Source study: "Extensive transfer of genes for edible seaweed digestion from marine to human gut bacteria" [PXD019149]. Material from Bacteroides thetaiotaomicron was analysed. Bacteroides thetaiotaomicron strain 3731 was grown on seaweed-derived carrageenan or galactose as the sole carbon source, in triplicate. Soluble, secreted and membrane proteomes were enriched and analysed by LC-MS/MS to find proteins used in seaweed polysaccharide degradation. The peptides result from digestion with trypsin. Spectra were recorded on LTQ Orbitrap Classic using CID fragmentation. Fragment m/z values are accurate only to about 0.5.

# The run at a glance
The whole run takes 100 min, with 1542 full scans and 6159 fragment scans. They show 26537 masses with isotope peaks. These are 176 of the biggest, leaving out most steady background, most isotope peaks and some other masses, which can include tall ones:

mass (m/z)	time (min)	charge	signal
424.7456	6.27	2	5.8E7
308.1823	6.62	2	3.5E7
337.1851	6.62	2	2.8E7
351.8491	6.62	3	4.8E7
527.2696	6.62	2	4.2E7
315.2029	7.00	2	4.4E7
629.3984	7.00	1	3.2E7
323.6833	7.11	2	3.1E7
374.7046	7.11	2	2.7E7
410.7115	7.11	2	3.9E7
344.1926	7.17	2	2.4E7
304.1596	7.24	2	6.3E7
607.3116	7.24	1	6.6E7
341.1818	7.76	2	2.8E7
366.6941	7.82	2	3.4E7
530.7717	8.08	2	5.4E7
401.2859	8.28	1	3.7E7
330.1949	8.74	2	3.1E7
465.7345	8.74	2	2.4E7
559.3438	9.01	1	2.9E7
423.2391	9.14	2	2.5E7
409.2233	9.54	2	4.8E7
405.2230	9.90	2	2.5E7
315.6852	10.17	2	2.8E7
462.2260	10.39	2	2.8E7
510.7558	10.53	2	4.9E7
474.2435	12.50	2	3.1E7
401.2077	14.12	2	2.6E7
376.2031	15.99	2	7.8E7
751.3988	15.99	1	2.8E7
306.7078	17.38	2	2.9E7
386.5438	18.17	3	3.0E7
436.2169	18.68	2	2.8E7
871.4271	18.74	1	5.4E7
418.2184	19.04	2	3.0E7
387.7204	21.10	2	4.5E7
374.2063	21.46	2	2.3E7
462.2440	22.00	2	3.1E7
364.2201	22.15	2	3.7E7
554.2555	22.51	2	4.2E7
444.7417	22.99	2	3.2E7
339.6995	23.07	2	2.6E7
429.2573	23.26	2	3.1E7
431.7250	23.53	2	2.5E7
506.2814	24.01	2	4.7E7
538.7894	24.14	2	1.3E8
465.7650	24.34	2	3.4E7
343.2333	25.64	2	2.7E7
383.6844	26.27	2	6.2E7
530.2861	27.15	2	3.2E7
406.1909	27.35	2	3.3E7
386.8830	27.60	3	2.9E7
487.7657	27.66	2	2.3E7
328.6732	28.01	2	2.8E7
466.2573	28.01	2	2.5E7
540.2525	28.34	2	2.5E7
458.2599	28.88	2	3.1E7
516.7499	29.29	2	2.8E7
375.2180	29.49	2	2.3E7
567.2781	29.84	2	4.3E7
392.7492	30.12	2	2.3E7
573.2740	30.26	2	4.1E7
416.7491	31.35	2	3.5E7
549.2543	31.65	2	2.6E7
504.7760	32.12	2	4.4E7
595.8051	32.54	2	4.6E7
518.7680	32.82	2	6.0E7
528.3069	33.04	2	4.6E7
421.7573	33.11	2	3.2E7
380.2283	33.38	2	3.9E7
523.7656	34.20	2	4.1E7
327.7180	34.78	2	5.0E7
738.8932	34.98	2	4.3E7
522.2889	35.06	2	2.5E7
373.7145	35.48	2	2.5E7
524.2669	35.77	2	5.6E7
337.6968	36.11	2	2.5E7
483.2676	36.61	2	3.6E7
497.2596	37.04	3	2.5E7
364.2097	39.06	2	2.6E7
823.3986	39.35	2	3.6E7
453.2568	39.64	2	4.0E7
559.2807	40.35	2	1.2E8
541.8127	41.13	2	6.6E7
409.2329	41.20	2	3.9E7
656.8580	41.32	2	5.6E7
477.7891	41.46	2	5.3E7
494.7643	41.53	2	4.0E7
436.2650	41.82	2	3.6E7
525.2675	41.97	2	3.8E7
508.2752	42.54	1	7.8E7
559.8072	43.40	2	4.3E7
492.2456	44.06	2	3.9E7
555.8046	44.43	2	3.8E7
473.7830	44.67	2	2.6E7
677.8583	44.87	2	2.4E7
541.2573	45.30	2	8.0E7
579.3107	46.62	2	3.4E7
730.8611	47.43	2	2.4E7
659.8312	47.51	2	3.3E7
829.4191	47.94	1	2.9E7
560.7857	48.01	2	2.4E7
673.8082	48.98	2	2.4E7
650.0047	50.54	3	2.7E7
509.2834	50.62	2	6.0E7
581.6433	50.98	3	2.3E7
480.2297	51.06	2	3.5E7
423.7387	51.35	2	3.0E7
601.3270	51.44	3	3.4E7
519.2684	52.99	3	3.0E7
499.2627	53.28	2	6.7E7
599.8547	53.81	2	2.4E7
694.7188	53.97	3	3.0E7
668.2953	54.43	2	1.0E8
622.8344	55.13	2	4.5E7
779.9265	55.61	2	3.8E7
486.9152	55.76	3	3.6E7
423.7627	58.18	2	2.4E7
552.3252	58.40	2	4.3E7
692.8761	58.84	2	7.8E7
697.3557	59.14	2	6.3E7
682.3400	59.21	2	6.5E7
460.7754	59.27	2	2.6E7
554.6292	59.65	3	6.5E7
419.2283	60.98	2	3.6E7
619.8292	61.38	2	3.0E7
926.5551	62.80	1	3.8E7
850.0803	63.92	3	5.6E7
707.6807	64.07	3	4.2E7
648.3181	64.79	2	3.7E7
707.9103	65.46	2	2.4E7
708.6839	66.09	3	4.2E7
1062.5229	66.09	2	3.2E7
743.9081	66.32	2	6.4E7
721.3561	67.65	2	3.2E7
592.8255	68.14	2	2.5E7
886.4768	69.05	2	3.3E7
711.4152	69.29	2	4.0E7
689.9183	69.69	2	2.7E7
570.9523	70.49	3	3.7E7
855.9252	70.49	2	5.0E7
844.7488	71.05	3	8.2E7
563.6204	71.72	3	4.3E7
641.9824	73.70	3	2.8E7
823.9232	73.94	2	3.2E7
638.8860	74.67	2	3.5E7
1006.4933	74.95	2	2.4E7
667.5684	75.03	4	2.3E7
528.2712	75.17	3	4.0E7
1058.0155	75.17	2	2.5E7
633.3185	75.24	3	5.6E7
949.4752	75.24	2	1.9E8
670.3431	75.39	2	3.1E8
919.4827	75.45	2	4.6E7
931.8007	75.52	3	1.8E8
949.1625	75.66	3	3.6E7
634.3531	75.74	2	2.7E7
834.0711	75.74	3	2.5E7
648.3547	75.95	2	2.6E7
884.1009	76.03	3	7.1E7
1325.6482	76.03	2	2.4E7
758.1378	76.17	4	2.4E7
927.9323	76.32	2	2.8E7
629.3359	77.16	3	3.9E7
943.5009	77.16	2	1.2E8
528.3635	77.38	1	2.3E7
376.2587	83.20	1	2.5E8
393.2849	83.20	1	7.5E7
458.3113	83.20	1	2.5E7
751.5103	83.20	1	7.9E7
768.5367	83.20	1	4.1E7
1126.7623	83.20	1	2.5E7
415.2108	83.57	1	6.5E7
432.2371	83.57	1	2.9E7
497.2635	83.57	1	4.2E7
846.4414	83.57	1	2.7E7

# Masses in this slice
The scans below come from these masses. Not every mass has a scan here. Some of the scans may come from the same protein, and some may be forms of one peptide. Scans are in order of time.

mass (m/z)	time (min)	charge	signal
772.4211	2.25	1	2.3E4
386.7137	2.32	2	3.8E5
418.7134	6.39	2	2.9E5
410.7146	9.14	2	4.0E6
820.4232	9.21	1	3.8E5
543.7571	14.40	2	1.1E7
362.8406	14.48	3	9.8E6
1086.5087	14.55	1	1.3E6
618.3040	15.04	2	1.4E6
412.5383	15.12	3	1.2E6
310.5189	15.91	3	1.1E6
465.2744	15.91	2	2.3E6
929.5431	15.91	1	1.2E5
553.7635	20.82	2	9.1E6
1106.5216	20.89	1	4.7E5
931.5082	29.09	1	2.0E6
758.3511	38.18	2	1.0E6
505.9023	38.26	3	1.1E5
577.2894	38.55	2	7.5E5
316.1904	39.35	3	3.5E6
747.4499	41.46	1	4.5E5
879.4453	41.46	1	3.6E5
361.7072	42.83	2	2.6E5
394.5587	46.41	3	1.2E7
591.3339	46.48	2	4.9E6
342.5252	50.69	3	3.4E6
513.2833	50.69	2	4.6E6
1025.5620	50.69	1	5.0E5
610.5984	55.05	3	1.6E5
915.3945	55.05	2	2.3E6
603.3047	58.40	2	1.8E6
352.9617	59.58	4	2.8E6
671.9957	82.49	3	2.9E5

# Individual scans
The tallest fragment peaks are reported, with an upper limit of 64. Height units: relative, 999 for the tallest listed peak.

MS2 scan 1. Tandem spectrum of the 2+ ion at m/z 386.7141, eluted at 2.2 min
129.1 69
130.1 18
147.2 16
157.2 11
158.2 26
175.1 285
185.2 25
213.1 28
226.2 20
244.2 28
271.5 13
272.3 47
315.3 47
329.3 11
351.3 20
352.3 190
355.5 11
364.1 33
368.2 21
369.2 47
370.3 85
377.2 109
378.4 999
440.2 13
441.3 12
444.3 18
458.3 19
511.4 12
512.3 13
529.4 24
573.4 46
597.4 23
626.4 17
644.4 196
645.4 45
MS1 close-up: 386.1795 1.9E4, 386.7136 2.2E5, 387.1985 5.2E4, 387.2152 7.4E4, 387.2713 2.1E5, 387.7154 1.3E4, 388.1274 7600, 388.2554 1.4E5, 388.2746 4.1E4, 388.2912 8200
Rank 1: KAEEAPK
Confidence in the match: 0.99
Protein: AraC family transcriptional regulator (BatF92_31980, A0A0P0F2J8)
Fragment matches: [(644.4, "y6"), (129.1, "y1-H2O"), (315.3, "y3"), (573.4, "y5"), (645.4, "y6 isotope"), (244.2, "y2"), (529.4, "b5"), (458.3, "b4"), (147.2, "y1")]

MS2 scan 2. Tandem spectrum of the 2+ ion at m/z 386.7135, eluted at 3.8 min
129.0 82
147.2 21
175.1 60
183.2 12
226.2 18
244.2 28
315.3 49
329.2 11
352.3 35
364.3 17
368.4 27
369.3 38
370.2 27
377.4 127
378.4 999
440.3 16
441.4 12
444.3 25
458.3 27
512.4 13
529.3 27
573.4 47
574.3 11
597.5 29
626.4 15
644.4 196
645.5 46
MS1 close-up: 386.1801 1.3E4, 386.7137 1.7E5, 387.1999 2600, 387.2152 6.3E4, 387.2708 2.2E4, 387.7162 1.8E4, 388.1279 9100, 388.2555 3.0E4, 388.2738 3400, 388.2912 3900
Same precursor as scan 1, but 2 min later. Shared peaks include scan 1's b4, b5, y1, y2, y3, y5 and y6.
Rank 1: KAEEAPK
Confidence in the match: 0.99
Protein: AraC family transcriptional regulator (BatF92_31980, A0A0P0F2J8)
Fragment matches: [(644.4, "y6"), (377.4, "p-H2O++"), (129.0, "y1-H2O"), (315.3, "y3"), (573.4, "y5"), (645.5, "y6 isotope"), (244.2, "y2"), (529.3, "b5"), (458.3, "b4"), (444.3, "y4"), (147.2, "y1"), (440.3, "b4-H2O"), (183.2, "b2-NH3"), (574.3, "y5 isotope"), (329.2, "b3")]

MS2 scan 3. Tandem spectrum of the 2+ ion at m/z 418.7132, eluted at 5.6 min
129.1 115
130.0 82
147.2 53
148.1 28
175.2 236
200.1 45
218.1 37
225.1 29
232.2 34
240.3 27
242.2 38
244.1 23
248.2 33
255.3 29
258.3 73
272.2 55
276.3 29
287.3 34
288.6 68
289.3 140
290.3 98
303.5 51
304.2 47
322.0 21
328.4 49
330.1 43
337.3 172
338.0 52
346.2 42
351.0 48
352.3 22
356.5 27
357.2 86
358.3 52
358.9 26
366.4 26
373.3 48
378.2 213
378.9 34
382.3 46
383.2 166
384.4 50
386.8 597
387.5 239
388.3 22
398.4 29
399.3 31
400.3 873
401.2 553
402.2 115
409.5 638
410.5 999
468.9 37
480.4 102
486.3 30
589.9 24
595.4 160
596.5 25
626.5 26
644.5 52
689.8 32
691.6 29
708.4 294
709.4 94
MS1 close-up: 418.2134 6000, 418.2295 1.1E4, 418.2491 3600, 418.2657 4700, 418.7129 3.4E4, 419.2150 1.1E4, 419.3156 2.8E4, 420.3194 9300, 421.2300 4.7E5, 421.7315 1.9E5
Rank 1: KLDEGM[Oxidation]K
Confidence in the match: 0.98
Protein: DUF4494 domain-containing protein (KQP68_03075, A0ABD7UAS7)
Fragment matches: [(409.5, "p-H2O++"), (708.4, "y6"), (595.4, "y5"), (289.3, "y5-H2O++"), (129.1, "y1-H2O"), (480.4, "y4"), (709.4, "y6 isotope"), (357.2, "b3"), (147.2, "y1"), (242.2, "b2"), (486.3, "b4"), (596.5, "y5 isotope")]

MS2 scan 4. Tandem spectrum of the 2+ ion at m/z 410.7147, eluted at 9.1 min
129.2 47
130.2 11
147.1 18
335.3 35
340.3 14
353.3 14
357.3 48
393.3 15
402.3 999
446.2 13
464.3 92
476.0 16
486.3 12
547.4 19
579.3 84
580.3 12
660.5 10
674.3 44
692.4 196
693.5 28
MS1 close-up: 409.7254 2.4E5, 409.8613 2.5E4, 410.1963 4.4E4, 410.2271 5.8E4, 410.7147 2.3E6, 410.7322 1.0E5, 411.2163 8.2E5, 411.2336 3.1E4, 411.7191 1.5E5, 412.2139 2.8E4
Against scan 3, the neutral mass is about 16.00 Da lighter. Recurring here: that scan's b3 and b4. Moved by the same mass: that scan's y4 to 464.3, y5 to 579.3, y6 to 692.4.
Rank 1: KLDEGMK
Confidence in the match: 0.99
Protein: DUF4494 domain-containing protein (KQP68_03075, A0ABD7UAS7)
Fragment matches: [(692.4, "y6"), (464.3, "y4"), (579.3, "y5"), (357.3, "b3"), (129.2, "y1-H2O"), (335.3, "y3"), (693.5, "y6 isotope"), (340.3, "b3-NH3"), (486.3, "b4"), (580.3, "y5 isotope")]

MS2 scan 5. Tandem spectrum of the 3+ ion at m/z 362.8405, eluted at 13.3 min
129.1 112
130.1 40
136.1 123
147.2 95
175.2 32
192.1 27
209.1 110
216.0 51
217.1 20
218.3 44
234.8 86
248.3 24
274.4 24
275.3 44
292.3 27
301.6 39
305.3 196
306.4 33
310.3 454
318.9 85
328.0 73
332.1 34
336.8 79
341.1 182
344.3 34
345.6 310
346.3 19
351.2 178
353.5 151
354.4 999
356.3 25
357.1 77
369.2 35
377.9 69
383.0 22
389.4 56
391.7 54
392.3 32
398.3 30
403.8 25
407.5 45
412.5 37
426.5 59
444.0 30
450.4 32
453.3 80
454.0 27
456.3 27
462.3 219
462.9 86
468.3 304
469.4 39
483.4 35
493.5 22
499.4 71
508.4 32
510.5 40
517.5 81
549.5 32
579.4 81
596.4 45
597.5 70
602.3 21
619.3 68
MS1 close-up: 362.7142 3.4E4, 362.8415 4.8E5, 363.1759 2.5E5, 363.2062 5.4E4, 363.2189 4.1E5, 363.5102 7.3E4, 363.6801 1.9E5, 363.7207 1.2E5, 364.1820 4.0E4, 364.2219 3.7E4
Rank 1: YKDPDYSAK
Confidence in the match: 0.99
Protein: AraC family transcriptional regulator (BatF92_31980, A0A0P0F2J8)
Fragment matches: [(310.3, "b5++"), (468.3, "y4"), (305.3, "y3"), (341.1, "y6++"), (136.1, "Y immonium"), (129.1, "y1-H2O"), (147.2, "y1"), (234.8, "y4++"), (453.3, "y8-H2O++"), (619.3, "b5"), (218.3, "y2"), (469.4, "y4 isotope")]

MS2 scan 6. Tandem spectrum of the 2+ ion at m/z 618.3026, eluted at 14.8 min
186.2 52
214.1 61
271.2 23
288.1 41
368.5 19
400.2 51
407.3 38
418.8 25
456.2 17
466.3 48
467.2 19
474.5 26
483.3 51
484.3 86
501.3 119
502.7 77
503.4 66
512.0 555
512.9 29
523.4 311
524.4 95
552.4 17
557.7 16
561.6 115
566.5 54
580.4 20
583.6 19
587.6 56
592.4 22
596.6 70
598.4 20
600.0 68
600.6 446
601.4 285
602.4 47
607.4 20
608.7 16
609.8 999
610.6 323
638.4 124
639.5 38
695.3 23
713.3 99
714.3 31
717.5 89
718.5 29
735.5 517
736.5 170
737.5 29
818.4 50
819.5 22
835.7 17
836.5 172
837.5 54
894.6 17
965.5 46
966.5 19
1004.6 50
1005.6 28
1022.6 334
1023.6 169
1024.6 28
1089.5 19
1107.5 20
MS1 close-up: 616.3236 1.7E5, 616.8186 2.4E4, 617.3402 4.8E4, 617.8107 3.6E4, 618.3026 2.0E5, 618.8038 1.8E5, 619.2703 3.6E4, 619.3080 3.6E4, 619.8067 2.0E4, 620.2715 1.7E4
Rank 1: NVGETPN[Deamidated]GYRK
Confidence in the match: 0.98
Protein: AraC family transcriptional regulator (BatF92_31980, A0A0P0F2J8)
Fragment matches: [(609.8, "p-H2O++"), (512.0, "y9++"), (735.5, "y6"), (1022.6, "y9"), (523.4, "y4"), (836.5, "y7"), (736.5, "y6 isotope"), (1023.6, "y9 isotope"), (638.4, "y5"), (501.3, "b5"), (561.6, "y10++"), (713.3, "b7"), (524.4, "y4 isotope"), (717.5, "y6-H2O"), (484.3, "b5-NH3"), (214.1, "b2"), (837.5, "y7 isotope"), (186.2, "a2"), (400.2, "b4"), (818.4, "y7-H2O"), (1004.6, "y9-H2O"), (466.3, "y3"), (965.5, "y8"), (639.5, "y5 isotope"), (714.3, "b7 isotope"), (718.5, "y6-H2O isotope"), (418.8, "y7++"), (271.2, "b3"), (695.3, "b7-H2O"), (598.4, "b6"), (580.4, "b6-H2O"), (966.5, "y8 isotope"), (467.2, "y3 isotope")]

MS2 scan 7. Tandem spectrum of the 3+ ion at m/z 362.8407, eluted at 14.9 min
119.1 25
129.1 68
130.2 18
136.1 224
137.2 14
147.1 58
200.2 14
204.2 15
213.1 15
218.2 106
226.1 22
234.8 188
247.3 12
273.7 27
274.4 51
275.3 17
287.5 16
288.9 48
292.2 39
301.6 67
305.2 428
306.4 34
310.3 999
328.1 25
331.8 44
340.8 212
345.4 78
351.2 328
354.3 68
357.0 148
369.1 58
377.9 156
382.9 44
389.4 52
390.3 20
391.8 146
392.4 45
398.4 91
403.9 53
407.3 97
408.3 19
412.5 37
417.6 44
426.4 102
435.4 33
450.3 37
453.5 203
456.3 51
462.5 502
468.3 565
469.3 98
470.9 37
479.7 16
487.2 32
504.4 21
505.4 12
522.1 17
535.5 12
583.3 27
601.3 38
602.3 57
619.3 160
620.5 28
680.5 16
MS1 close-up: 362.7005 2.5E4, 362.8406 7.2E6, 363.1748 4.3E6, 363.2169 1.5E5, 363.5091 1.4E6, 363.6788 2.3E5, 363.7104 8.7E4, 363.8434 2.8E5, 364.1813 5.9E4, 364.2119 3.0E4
Same precursor as scan 5, but 2 min later. Shared peaks include that scan's b5, b5++, y1, y2, y3, y4, y4++ and y6++.
Rank 1: YKDPDYSAK
Confidence in the match: 0.99
Protein: AraC family transcriptional regulator (BatF92_31980, A0A0P0F2J8)
Fragment matches: [(310.3, "b5++"), (468.3, "y4"), (462.5, "y8++"), (305.2, "y3"), (136.1, "Y immonium"), (340.8, "y6++"), (453.5, "y8-H2O++"), (234.8, "y4++"), (619.3, "b5"), (357.0, "p-H2O+++"), (391.8, "b6++"), (218.2, "y2"), (426.4, "b7-H2O++"), (469.3, "y4 isotope"), (407.3, "b3"), (398.4, "y7++"), (147.1, "y1"), (601.3, "b5-H2O"), (470.9, "b8++"), (450.3, "y4-H2O"), (620.5, "b5 isotope"), (583.3, "y5"), (504.4, "b4"), (408.3, "b3 isotope")]

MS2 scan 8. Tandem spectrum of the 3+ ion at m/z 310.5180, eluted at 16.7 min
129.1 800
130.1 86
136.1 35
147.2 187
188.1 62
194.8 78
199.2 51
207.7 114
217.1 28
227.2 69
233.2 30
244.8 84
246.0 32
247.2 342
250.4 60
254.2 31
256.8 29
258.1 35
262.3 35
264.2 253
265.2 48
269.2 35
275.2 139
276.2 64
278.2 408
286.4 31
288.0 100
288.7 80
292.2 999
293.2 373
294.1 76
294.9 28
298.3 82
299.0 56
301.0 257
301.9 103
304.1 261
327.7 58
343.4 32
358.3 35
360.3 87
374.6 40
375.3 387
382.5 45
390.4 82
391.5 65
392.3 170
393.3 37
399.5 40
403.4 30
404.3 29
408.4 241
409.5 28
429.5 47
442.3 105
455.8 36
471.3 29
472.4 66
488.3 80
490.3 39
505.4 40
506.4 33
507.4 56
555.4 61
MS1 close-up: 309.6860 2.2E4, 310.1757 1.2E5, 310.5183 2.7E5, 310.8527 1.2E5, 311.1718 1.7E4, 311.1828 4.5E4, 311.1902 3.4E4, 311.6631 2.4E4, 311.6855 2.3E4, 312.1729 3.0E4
Rank 1: GREVLVEK
Confidence in the match: 0.90
Other candidates: LAEKINNK, probability 0.05
Protein: Small ribosomal subunit protein uS12 (rpsL, Q8A472)
Fragment matches, assuming the first: [(129.1, "y1-H2O"), (278.2, "b5++"), (375.3, "y3"), (147.2, "y1"), (392.3, "b7++"), (442.3, "b4"), (244.8, "y4++"), (488.3, "y4"), (555.4, "b5")]

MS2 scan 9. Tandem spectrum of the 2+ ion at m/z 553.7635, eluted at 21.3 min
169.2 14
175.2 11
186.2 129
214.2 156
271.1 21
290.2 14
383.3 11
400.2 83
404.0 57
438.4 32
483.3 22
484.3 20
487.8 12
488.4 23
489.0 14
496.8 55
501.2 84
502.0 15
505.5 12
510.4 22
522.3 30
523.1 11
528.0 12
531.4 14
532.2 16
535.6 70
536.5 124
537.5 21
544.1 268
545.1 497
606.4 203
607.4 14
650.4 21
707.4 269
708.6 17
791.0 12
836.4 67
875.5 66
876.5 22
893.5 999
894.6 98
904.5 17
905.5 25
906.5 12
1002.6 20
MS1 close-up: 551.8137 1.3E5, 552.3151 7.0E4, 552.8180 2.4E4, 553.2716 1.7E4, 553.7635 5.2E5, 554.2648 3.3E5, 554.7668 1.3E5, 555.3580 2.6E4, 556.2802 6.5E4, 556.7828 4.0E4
Compared with scan 6, this peptide measures about 129.08 Da lighter. The peaks in common include that scan's b2, b3, b4 and b5. Shifted by that mass, divided by the ion's charge: scan 6's y6 to 606.4 (y5 here), y7 to 707.4 (y6 here), y8 to 836.4 (y7 here), y9 to 893.5 (y8 here), y10++ to 496.8 (y9++ here).
Rank 1: NVGETPNGYR
Confidence in the match: 0.99
Protein: AraC family transcriptional regulator (BatF92_31980, A0A0P0F2J8)
Fragment matches: [(893.5, "y8"), (545.1, "p-H2O++"), (707.4, "y6"), (606.4, "y5"), (214.2, "b2"), (186.2, "a2"), (894.6, "y8 isotope"), (501.2, "b5"), (400.2, "b4"), (836.4, "y7"), (875.5, "y8-H2O"), (496.8, "y9++"), (438.4, "y8-H2O++"), (876.5, "y8-H2O isotope"), (483.3, "b5-H2O"), (271.1, "b3"), (708.6, "y6 isotope"), (607.4, "y5 isotope"), (175.2, "y1")]

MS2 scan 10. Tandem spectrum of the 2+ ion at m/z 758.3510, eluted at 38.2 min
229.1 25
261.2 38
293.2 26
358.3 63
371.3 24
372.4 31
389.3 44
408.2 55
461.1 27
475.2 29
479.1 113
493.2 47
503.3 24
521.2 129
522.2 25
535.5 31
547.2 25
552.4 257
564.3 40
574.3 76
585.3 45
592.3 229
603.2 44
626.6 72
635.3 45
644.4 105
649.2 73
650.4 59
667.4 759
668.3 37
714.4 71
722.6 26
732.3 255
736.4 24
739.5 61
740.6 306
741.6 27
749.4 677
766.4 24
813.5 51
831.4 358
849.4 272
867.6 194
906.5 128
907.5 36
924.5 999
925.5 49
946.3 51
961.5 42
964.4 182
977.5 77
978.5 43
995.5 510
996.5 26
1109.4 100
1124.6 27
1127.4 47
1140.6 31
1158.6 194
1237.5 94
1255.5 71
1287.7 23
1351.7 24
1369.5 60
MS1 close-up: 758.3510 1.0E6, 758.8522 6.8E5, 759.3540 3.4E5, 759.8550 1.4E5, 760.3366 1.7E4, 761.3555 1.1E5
Rank 1: LDEYAGTVDYQNK
Confidence in the match: 0.99
Protein: Putative glycoside hydrolase (ERS852557_04145, A0A174W2G2)
Fragment matches: [(924.5, "y8"), (667.4, "y5"), (749.4, "p-H2O++"), (995.5, "y9"), (831.4, "b8-H2O"), (849.4, "b8"), (552.4, "y4"), (732.3, "b7-H2O"), (592.3, "b5"), (867.6, "y7"), (1158.6, "y10"), (964.4, "b9"), (521.2, "b4"), (906.5, "y8-H2O"), (644.4, "y11++"), (1109.4, "b10-H2O"), (1237.5, "b11-H2O"), (977.5, "y9-H2O"), (574.3, "b5-H2O"), (1255.5, "b11"), (358.3, "b3"), (1369.5, "b12"), (925.5, "y8 isotope"), (1127.4, "b10"), (493.2, "a4"), (389.3, "y3"), (564.3, "a5"), (261.2, "y2"), (668.3, "y5 isotope"), (1140.6, "y10-H2O"), (996.5, "y9 isotope"), (229.1, "b2"), (522.2, "b4 isotope"), (1351.7, "b12-H2O"), (766.4, "y6"), (503.3, "b4-H2O"), (1287.7, "y11")]

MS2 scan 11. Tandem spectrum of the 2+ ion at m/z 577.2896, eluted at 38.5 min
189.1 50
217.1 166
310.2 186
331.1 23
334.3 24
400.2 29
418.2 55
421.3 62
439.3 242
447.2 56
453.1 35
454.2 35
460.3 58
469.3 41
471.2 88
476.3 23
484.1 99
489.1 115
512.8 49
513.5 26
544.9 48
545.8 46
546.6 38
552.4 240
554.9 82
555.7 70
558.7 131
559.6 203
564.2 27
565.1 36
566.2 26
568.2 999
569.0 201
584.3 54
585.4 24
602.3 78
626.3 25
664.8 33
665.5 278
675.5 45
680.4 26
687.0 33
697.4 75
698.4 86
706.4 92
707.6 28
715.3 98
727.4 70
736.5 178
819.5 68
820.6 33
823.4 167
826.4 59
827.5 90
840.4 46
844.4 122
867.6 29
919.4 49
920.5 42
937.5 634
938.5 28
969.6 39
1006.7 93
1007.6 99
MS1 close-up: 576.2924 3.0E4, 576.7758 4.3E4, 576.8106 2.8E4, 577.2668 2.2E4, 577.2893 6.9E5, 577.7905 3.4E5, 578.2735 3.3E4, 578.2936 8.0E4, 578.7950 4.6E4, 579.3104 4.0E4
Rank 1: SENSALLEYK
Confidence in the match: 0.99
Protein: Uncharacterized protein (GAN91_28065, A0A6I0SJI8)
Fragment matches: [(568.2, "p-H2O++"), (937.5, "y8"), (665.5, "y5"), (439.3, "y3"), (552.4, "y4"), (310.2, "y2"), (736.5, "y6"), (823.4, "y7"), (217.1, "b2"), (844.4, "b8"), (489.1, "b5"), (1007.6, "b9"), (715.3, "b7"), (827.5, "b8-NH3"), (471.2, "b5-H2O"), (698.4, "b7-NH3"), (602.3, "b6"), (697.4, "b7-H2O"), (826.4, "b8-H2O"), (418.2, "b4"), (584.3, "b6-H2O"), (189.1, "a2"), (919.4, "y8-H2O"), (469.3, "y8++"), (400.2, "b4-H2O"), (938.5, "y8 isotope"), (331.1, "b3")]

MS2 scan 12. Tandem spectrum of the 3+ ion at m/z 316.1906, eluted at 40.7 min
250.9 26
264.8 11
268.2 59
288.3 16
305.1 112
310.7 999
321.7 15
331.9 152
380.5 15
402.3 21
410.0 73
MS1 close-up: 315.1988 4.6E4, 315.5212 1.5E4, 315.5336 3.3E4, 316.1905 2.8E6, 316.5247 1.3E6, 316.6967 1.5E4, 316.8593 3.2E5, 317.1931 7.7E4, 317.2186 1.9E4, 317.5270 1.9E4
Rank 1: KRPYNLR
Confidence in the match: 0.99
Protein: AraC family transcriptional regulator (BatF92_31980, A0A0P0F2J8)
Fragment matches: [(331.9, "y5++"), (410.0, "y6++"), (268.2, "b2-NH3"), (402.3, "y3")]

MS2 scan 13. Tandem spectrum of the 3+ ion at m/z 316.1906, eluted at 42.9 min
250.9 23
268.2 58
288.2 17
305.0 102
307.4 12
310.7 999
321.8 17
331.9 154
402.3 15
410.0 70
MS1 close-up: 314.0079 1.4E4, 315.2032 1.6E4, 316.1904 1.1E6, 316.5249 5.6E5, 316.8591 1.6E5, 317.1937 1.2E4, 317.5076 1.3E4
Rank 1: KRPYNLR
Confidence in the match: 0.99
Protein: AraC family transcriptional regulator (BatF92_31980, A0A0P0F2J8)
Fragment matches: [(331.9, "y5++"), (410.0, "y6++"), (268.2, "b2-NH3")]

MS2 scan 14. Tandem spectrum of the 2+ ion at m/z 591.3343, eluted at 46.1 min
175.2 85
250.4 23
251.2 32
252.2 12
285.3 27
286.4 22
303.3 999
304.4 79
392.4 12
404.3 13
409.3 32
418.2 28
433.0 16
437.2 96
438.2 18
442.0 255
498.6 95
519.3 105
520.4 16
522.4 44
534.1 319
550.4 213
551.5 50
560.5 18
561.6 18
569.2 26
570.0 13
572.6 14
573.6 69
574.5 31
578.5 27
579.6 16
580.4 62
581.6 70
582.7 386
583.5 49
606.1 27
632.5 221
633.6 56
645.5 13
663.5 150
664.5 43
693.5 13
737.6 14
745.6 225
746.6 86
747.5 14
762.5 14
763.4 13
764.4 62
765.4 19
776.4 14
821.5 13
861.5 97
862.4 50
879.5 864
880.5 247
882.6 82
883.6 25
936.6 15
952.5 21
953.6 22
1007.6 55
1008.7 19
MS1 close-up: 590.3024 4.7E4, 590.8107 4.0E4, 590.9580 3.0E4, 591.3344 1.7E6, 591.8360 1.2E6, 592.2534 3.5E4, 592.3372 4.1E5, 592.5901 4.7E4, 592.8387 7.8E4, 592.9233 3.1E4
Rank 1: DALHLLTDKR
Confidence in the match: 0.99
Protein: AraC family transcriptional regulator (BatF92_31980, A0A0P0F2J8)
Fragment matches: [(303.3, "y2"), (879.5, "b8"), (582.7, "p-H2O++"), (534.1, "y9++"), (442.0, "y7++"), (880.5, "b8 isotope"), (745.6, "y6"), (632.5, "y5"), (550.4, "b5"), (663.5, "b6"), (519.3, "y4"), (861.5, "b8-H2O"), (437.2, "b4"), (498.6, "y8++"), (746.6, "y6 isotope"), (175.2, "y1"), (882.6, "y7"), (764.4, "b7"), (633.6, "y5 isotope"), (1007.6, "b9"), (551.5, "b5 isotope"), (862.4, "b8-H2O isotope"), (522.4, "a5"), (664.5, "b6 isotope"), (409.3, "a4"), (418.2, "y3"), (285.3, "y2-H2O"), (883.6, "y7 isotope"), (765.4, "b7 isotope"), (1008.7, "b9 isotope"), (438.2, "b4 isotope"), (520.4, "y4 isotope")]

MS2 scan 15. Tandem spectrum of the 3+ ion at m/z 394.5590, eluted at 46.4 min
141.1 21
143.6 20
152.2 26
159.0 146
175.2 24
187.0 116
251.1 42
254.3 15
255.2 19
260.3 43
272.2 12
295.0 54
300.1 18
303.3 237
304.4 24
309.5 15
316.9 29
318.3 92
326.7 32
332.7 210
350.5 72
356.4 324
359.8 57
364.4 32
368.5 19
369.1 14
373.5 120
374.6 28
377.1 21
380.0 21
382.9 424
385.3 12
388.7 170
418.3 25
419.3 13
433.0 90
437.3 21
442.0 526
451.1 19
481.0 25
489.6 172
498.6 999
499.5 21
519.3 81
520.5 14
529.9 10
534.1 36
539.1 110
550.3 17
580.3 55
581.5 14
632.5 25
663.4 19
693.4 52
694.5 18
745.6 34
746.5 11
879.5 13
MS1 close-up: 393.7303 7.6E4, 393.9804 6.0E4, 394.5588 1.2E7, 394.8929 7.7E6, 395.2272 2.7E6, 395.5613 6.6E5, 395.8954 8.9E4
The same neutral mass as scan 14, at another charge and at about the same time. The peaks in common include that scan's y2, y3, y4, y5, y6, y7++, y8++ and y9++.
Rank 1: DALHLLTDKR
Confidence in the match: 0.99
Protein: AraC family transcriptional regulator (BatF92_31980, A0A0P0F2J8)
Fragment matches: [(498.6, "y8++"), (442.0, "y7++"), (382.9, "b7++"), (356.4, "y9+++"), (303.3, "y2"), (489.6, "y8-H2O++"), (388.7, "p-H2O+++"), (159.0, "a2"), (373.5, "y6++"), (187.0, "b2"), (433.0, "y7-H2O++"), (519.3, "y4"), (260.3, "y4++"), (534.1, "y9++"), (745.6, "y6"), (316.9, "y5++"), (152.2, "y2++"), (418.3, "y3"), (632.5, "y5"), (175.2, "y1"), (437.3, "b4"), (663.4, "b6"), (520.5, "y4 isotope")]

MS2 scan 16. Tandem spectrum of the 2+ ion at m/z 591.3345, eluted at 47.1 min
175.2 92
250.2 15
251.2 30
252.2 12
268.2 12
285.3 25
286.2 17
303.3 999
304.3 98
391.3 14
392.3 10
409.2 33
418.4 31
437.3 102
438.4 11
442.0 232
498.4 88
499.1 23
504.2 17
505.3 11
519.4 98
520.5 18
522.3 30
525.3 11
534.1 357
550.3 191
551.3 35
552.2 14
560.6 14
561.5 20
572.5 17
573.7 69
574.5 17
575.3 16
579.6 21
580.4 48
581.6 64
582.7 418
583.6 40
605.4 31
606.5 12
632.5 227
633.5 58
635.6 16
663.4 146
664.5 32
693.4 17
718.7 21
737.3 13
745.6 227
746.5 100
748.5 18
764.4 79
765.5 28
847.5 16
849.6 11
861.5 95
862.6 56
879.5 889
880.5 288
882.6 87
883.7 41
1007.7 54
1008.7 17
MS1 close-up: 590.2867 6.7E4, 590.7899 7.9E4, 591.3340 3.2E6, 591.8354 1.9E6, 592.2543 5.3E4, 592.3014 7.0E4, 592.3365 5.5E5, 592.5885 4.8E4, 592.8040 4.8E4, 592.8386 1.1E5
Same precursor as scan 14. Recurring here: that scan's y3, y4, y5, y6, y7, y7++, y8++ and y9++.
Rank 1: DALHLLTDKR
Confidence in the match: 0.99
Protein: AraC family transcriptional regulator (BatF92_31980, A0A0P0F2J8)
Fragment matches: [(303.3, "y2"), (879.5, "b8"), (582.7, "p-H2O++"), (534.1, "y9++"), (880.5, "b8 isotope"), (442.0, "y7++"), (632.5, "y5"), (745.6, "y6"), (550.3, "b5"), (663.4, "b6"), (437.3, "b4"), (519.4, "y4"), (861.5, "b8-H2O"), (175.2, "y1"), (498.4, "y8++"), (882.6, "y7"), (764.4, "b7"), (633.5, "y5 isotope"), (862.6, "b8-H2O isotope"), (1007.7, "b9"), (883.7, "y7 isotope"), (551.3, "b5 isotope"), (409.2, "a4"), (664.5, "b6 isotope"), (418.4, "y3"), (522.3, "a5"), (765.5, "b7 isotope"), (285.3, "y2-H2O"), (520.5, "y4 isotope"), (1008.7, "b9 isotope"), (438.4, "b4 isotope")]

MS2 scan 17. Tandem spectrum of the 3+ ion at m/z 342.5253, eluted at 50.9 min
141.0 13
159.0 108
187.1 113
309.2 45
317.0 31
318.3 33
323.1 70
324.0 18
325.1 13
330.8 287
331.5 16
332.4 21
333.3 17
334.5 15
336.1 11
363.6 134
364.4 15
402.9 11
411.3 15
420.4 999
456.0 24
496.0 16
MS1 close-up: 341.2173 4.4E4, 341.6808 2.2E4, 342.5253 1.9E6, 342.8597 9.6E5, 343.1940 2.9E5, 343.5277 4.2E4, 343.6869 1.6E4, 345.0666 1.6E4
Compared with scan 14, this peptide measures about 156.10 Da lighter. Moved by the same mass, divided by the ion's charge: that scan's y7++ to 363.6 (y6++ here), y8++ to 420.4 (y7++ here), y9++ to 456.0 (y8++ here).
Rank 1: DALHLLTDK
Confidence in the match: 0.90
Protein: AraC family transcriptional regulator (BatF92_31980, A0A0P0F2J8)
Fragment matches: [(420.4, "y7++"), (363.6, "y6++"), (187.1, "b2"), (159.0, "a2"), (456.0, "y8++"), (332.4, "b6++")]

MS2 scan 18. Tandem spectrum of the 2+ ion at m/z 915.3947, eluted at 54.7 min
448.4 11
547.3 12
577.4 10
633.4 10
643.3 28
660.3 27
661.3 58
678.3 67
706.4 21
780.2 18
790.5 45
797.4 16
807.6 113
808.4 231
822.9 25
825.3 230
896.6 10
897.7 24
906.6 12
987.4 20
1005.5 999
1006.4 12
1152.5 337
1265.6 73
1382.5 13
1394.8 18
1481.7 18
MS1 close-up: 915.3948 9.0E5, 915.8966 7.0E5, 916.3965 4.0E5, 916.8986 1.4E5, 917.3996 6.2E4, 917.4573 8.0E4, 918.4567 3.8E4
Rank 1: ANYSELFPSDEESADR
Confidence in the match: 0.99
Protein: DUF4494 domain-containing protein (KQP68_03075, A0ABD7UAS7)
Fragment matches: [(1005.5, "y9"), (1152.5, "y10"), (808.4, "b7-NH3"), (825.3, "b7"), (807.6, "b7-H2O"), (1265.6, "y11"), (678.3, "b6"), (661.3, "b6-NH3"), (660.3, "b6-H2O"), (822.9, "y14++"), (706.4, "y6"), (987.4, "y9-H2O"), (1006.4, "y9 isotope"), (577.4, "y5")]

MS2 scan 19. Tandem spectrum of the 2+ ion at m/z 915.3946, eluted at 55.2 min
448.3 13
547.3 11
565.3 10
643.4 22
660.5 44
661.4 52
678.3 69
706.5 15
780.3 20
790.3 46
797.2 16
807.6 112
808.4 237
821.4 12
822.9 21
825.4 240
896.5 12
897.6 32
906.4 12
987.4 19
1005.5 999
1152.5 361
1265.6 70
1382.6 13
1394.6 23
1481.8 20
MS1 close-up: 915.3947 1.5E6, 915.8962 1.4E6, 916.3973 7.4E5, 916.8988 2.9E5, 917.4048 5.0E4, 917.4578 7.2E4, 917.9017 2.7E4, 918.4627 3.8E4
Same precursor as scan 18. Recurring here: that scan's b6, b7, y9, y10, y11 and y14++.
Rank 1: ANYSELFPSDEESADR
Confidence in the match: 0.99
Protein: DUF4494 domain-containing protein (KQP68_03075, A0ABD7UAS7)
Fragment matches: [(1005.5, "y9"), (1152.5, "y10"), (825.4, "b7"), (808.4, "b7-NH3"), (807.6, "b7-H2O"), (1265.6, "y11"), (678.3, "b6"), (661.4, "b6-NH3"), (660.5, "b6-H2O"), (1394.6, "y12"), (822.9, "y14++"), (1481.8, "y13"), (987.4, "y9-H2O"), (448.3, "y4"), (1382.6, "b12"), (821.4, "y7"), (547.3, "b5-H2O"), (565.3, "b5")]

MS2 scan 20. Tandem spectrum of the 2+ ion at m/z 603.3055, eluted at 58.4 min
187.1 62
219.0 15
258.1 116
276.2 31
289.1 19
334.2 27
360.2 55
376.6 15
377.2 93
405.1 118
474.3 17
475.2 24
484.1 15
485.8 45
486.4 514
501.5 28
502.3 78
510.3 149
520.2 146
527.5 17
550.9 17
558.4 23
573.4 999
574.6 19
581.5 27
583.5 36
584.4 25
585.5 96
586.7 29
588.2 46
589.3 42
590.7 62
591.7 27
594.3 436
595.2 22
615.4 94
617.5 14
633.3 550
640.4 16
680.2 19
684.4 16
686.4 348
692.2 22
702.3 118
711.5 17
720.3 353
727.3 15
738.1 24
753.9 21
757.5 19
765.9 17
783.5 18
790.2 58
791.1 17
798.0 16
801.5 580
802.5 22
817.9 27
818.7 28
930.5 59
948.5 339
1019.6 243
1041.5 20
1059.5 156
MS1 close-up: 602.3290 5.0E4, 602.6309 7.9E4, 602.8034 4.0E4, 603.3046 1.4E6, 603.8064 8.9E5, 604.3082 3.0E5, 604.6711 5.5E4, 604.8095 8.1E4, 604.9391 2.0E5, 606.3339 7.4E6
Rank 1: GEAFDLSPLEK
Confidence in the match: 0.99
Protein: Uncharacterized protein (GAN91_28065, A0A6I0SJI8)
Fragment matches: [(573.4, "y5"), (801.5, "y7"), (633.3, "b6"), (486.4, "y4"), (594.3, "p-H2O++"), (720.3, "b7"), (686.4, "y6"), (948.5, "y8"), (1019.6, "y9"), (1059.5, "b10"), (510.3, "y9++"), (520.2, "b5"), (405.1, "b4"), (702.3, "b7-H2O"), (258.1, "b3"), (615.4, "b6-H2O"), (377.2, "a4"), (502.3, "b5-H2O"), (187.1, "b2"), (276.2, "y2"), (802.5, "y7 isotope"), (1041.5, "b10-H2O"), (574.6, "y5 isotope")]

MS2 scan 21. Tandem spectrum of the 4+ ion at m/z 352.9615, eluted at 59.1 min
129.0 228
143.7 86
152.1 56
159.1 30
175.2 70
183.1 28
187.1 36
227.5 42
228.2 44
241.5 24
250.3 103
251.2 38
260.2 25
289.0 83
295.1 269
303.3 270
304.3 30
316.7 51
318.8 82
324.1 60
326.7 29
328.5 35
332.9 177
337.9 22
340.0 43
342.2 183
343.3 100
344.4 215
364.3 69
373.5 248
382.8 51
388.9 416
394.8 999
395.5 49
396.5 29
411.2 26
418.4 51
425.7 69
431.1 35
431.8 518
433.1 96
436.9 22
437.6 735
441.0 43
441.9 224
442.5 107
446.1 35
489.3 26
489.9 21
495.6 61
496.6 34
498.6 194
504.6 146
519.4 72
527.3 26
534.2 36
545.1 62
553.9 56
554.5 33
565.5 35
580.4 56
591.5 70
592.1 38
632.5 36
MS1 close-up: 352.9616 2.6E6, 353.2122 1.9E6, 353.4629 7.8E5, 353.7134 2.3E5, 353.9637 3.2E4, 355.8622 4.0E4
Compared with scan 15, this peptide measures about 227.16 Da heavier. The peaks in common include scan 15's y1, y2, y3, y4, y5, y6++, y7++ and y8++.
Rank 1: VKDALHLLTDKR
Confidence in the match: 0.99
Protein: AraC family transcriptional regulator (BatF92_31980, A0A0P0F2J8)
Fragment matches: [(394.8, "y10+++"), (437.6, "y11+++"), (388.9, "y10-H2O+++ or b7++"), (303.3, "y2"), (295.1, "y7+++"), (373.5, "y6++"), (441.9, "y7++"), (498.6, "y8++"), (332.9, "b6++ or y8+++"), (519.4, "y4"), (175.2, "y1"), (418.4, "y3"), (228.2, "b2"), (632.5, "y5"), (527.3, "b5")]

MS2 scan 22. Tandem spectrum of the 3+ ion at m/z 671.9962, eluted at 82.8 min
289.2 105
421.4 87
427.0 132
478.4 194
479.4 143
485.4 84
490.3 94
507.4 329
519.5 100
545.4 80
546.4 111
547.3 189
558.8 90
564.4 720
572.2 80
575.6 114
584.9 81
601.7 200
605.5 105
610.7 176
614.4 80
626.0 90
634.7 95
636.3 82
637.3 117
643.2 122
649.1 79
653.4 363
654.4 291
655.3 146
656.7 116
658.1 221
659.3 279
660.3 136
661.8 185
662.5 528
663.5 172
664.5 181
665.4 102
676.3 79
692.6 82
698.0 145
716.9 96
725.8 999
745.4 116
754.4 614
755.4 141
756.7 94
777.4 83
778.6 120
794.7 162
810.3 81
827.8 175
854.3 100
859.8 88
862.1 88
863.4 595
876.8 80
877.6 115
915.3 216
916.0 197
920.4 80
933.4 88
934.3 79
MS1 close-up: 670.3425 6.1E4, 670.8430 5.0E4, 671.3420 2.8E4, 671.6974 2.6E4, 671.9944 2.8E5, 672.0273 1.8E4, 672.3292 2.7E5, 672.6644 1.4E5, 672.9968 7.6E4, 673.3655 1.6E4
Rank 1: YADKNVEEISAMVGFANR
Confidence in the match: 0.99
Protein: AraC family transcriptional regulator (BatF92_31980, A0A0P0F2J8)
Fragment matches: [(725.8, "b13++"), (564.4, "y5"), (754.4, "b14++"), (863.4, "b16++"), (662.5, "y12++"), (507.4, "y4"), (478.4, "b4"), (547.3, "y5-NH3"), (575.6, "b10++"), (546.4, "y5-H2O"), (289.2, "y2"), (490.3, "y4-NH3"), (676.3, "b12++")]

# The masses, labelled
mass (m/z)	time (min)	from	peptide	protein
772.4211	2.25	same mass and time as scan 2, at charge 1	KAEEAPK	AraC family transcriptional regulator (A0A0P0F2J8)
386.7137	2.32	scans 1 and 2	KAEEAPK	AraC family transcriptional regulator (A0A0P0F2J8)
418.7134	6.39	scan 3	KLDEGM[Oxidation]K	DUF4494 domain-containing protein (A0ABD7UAS7)
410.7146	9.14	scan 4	KLDEGMK	DUF4494 domain-containing protein (A0ABD7UAS7)
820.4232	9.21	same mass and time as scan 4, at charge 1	KLDEGMK	DUF4494 domain-containing protein (A0ABD7UAS7)
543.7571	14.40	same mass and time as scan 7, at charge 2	YKDPDYSAK	AraC family transcriptional regulator (A0A0P0F2J8)
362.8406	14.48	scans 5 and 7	YKDPDYSAK	AraC family transcriptional regulator (A0A0P0F2J8)
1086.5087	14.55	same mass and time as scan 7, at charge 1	YKDPDYSAK	AraC family transcriptional regulator (A0A0P0F2J8)
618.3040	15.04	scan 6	NVGETPN[Deamidated]GYRK	AraC family transcriptional regulator (A0A0P0F2J8)
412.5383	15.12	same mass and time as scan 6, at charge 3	NVGETPN[Deamidated]GYRK	AraC family transcriptional regulator (A0A0P0F2J8)
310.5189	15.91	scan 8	GREVLVEK	rpsL
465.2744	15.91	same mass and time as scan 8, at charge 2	GREVLVEK	rpsL
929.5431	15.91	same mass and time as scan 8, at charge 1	GREVLVEK	rpsL
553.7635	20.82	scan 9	NVGETPNGYR	AraC family transcriptional regulator (A0A0P0F2J8)
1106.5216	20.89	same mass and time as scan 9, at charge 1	NVGETPNGYR	AraC family transcriptional regulator (A0A0P0F2J8)
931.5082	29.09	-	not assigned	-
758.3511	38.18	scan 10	LDEYAGTVDYQNK	Putative glycoside hydrolase (A0A174W2G2)
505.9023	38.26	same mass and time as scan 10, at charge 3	LDEYAGTVDYQNK	Putative glycoside hydrolase (A0A174W2G2)
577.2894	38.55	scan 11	SENSALLEYK	Uncharacterized protein (A0A6I0SJI8)
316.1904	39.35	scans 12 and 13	KRPYNLR	AraC family transcriptional regulator (A0A0P0F2J8)
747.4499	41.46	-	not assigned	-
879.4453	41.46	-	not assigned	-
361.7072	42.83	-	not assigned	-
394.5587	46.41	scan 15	DALHLLTDKR	AraC family transcriptional regulator (A0A0P0F2J8)
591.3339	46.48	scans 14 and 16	DALHLLTDKR	AraC family transcriptional regulator (A0A0P0F2J8)
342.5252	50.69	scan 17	DALHLLTDK	AraC family transcriptional regulator (A0A0P0F2J8)
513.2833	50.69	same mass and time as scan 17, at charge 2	DALHLLTDK	AraC family transcriptional regulator (A0A0P0F2J8)
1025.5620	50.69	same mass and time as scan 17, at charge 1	DALHLLTDK	AraC family transcriptional regulator (A0A0P0F2J8)
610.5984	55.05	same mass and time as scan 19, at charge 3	ANYSELFPSDEESADR	DUF4494 domain-containing protein (A0ABD7UAS7)
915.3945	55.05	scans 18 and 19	ANYSELFPSDEESADR	DUF4494 domain-containing protein (A0ABD7UAS7)
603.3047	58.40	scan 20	GEAFDLSPLEK	Uncharacterized protein (A0A6I0SJI8)
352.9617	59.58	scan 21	VKDALHLLTDKR	AraC family transcriptional regulator (A0A0P0F2J8)
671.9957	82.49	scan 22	YADKNVEEISAMVGFANR	AraC family transcriptional regulator (A0A0P0F2J8)

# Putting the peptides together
- Scans 1, 2, 5, 6, 7, 9, 12, 13, 14, 15, 16, 17, 21 and 22: 9 peptides of AraC family transcriptional regulator (BatF92_31980, A0A0P0F2J8). These scans cover residues 8-21, 56-64, 98-127 and 137-147 of its 154 residues.
- Scans 3, 4, 18 and 19: 2 peptides of DUF4494 domain-containing protein (KQP68_03075, A0ABD7UAS7). These scans cover residues 61-76 and 114-120 of its 203 residues.
- Scans 11 and 20: 2 peptides of Uncharacterized protein (GAN91_28065, A0A6I0SJI8). These scans cover residues 59-69 and 138-147 of its 173 residues.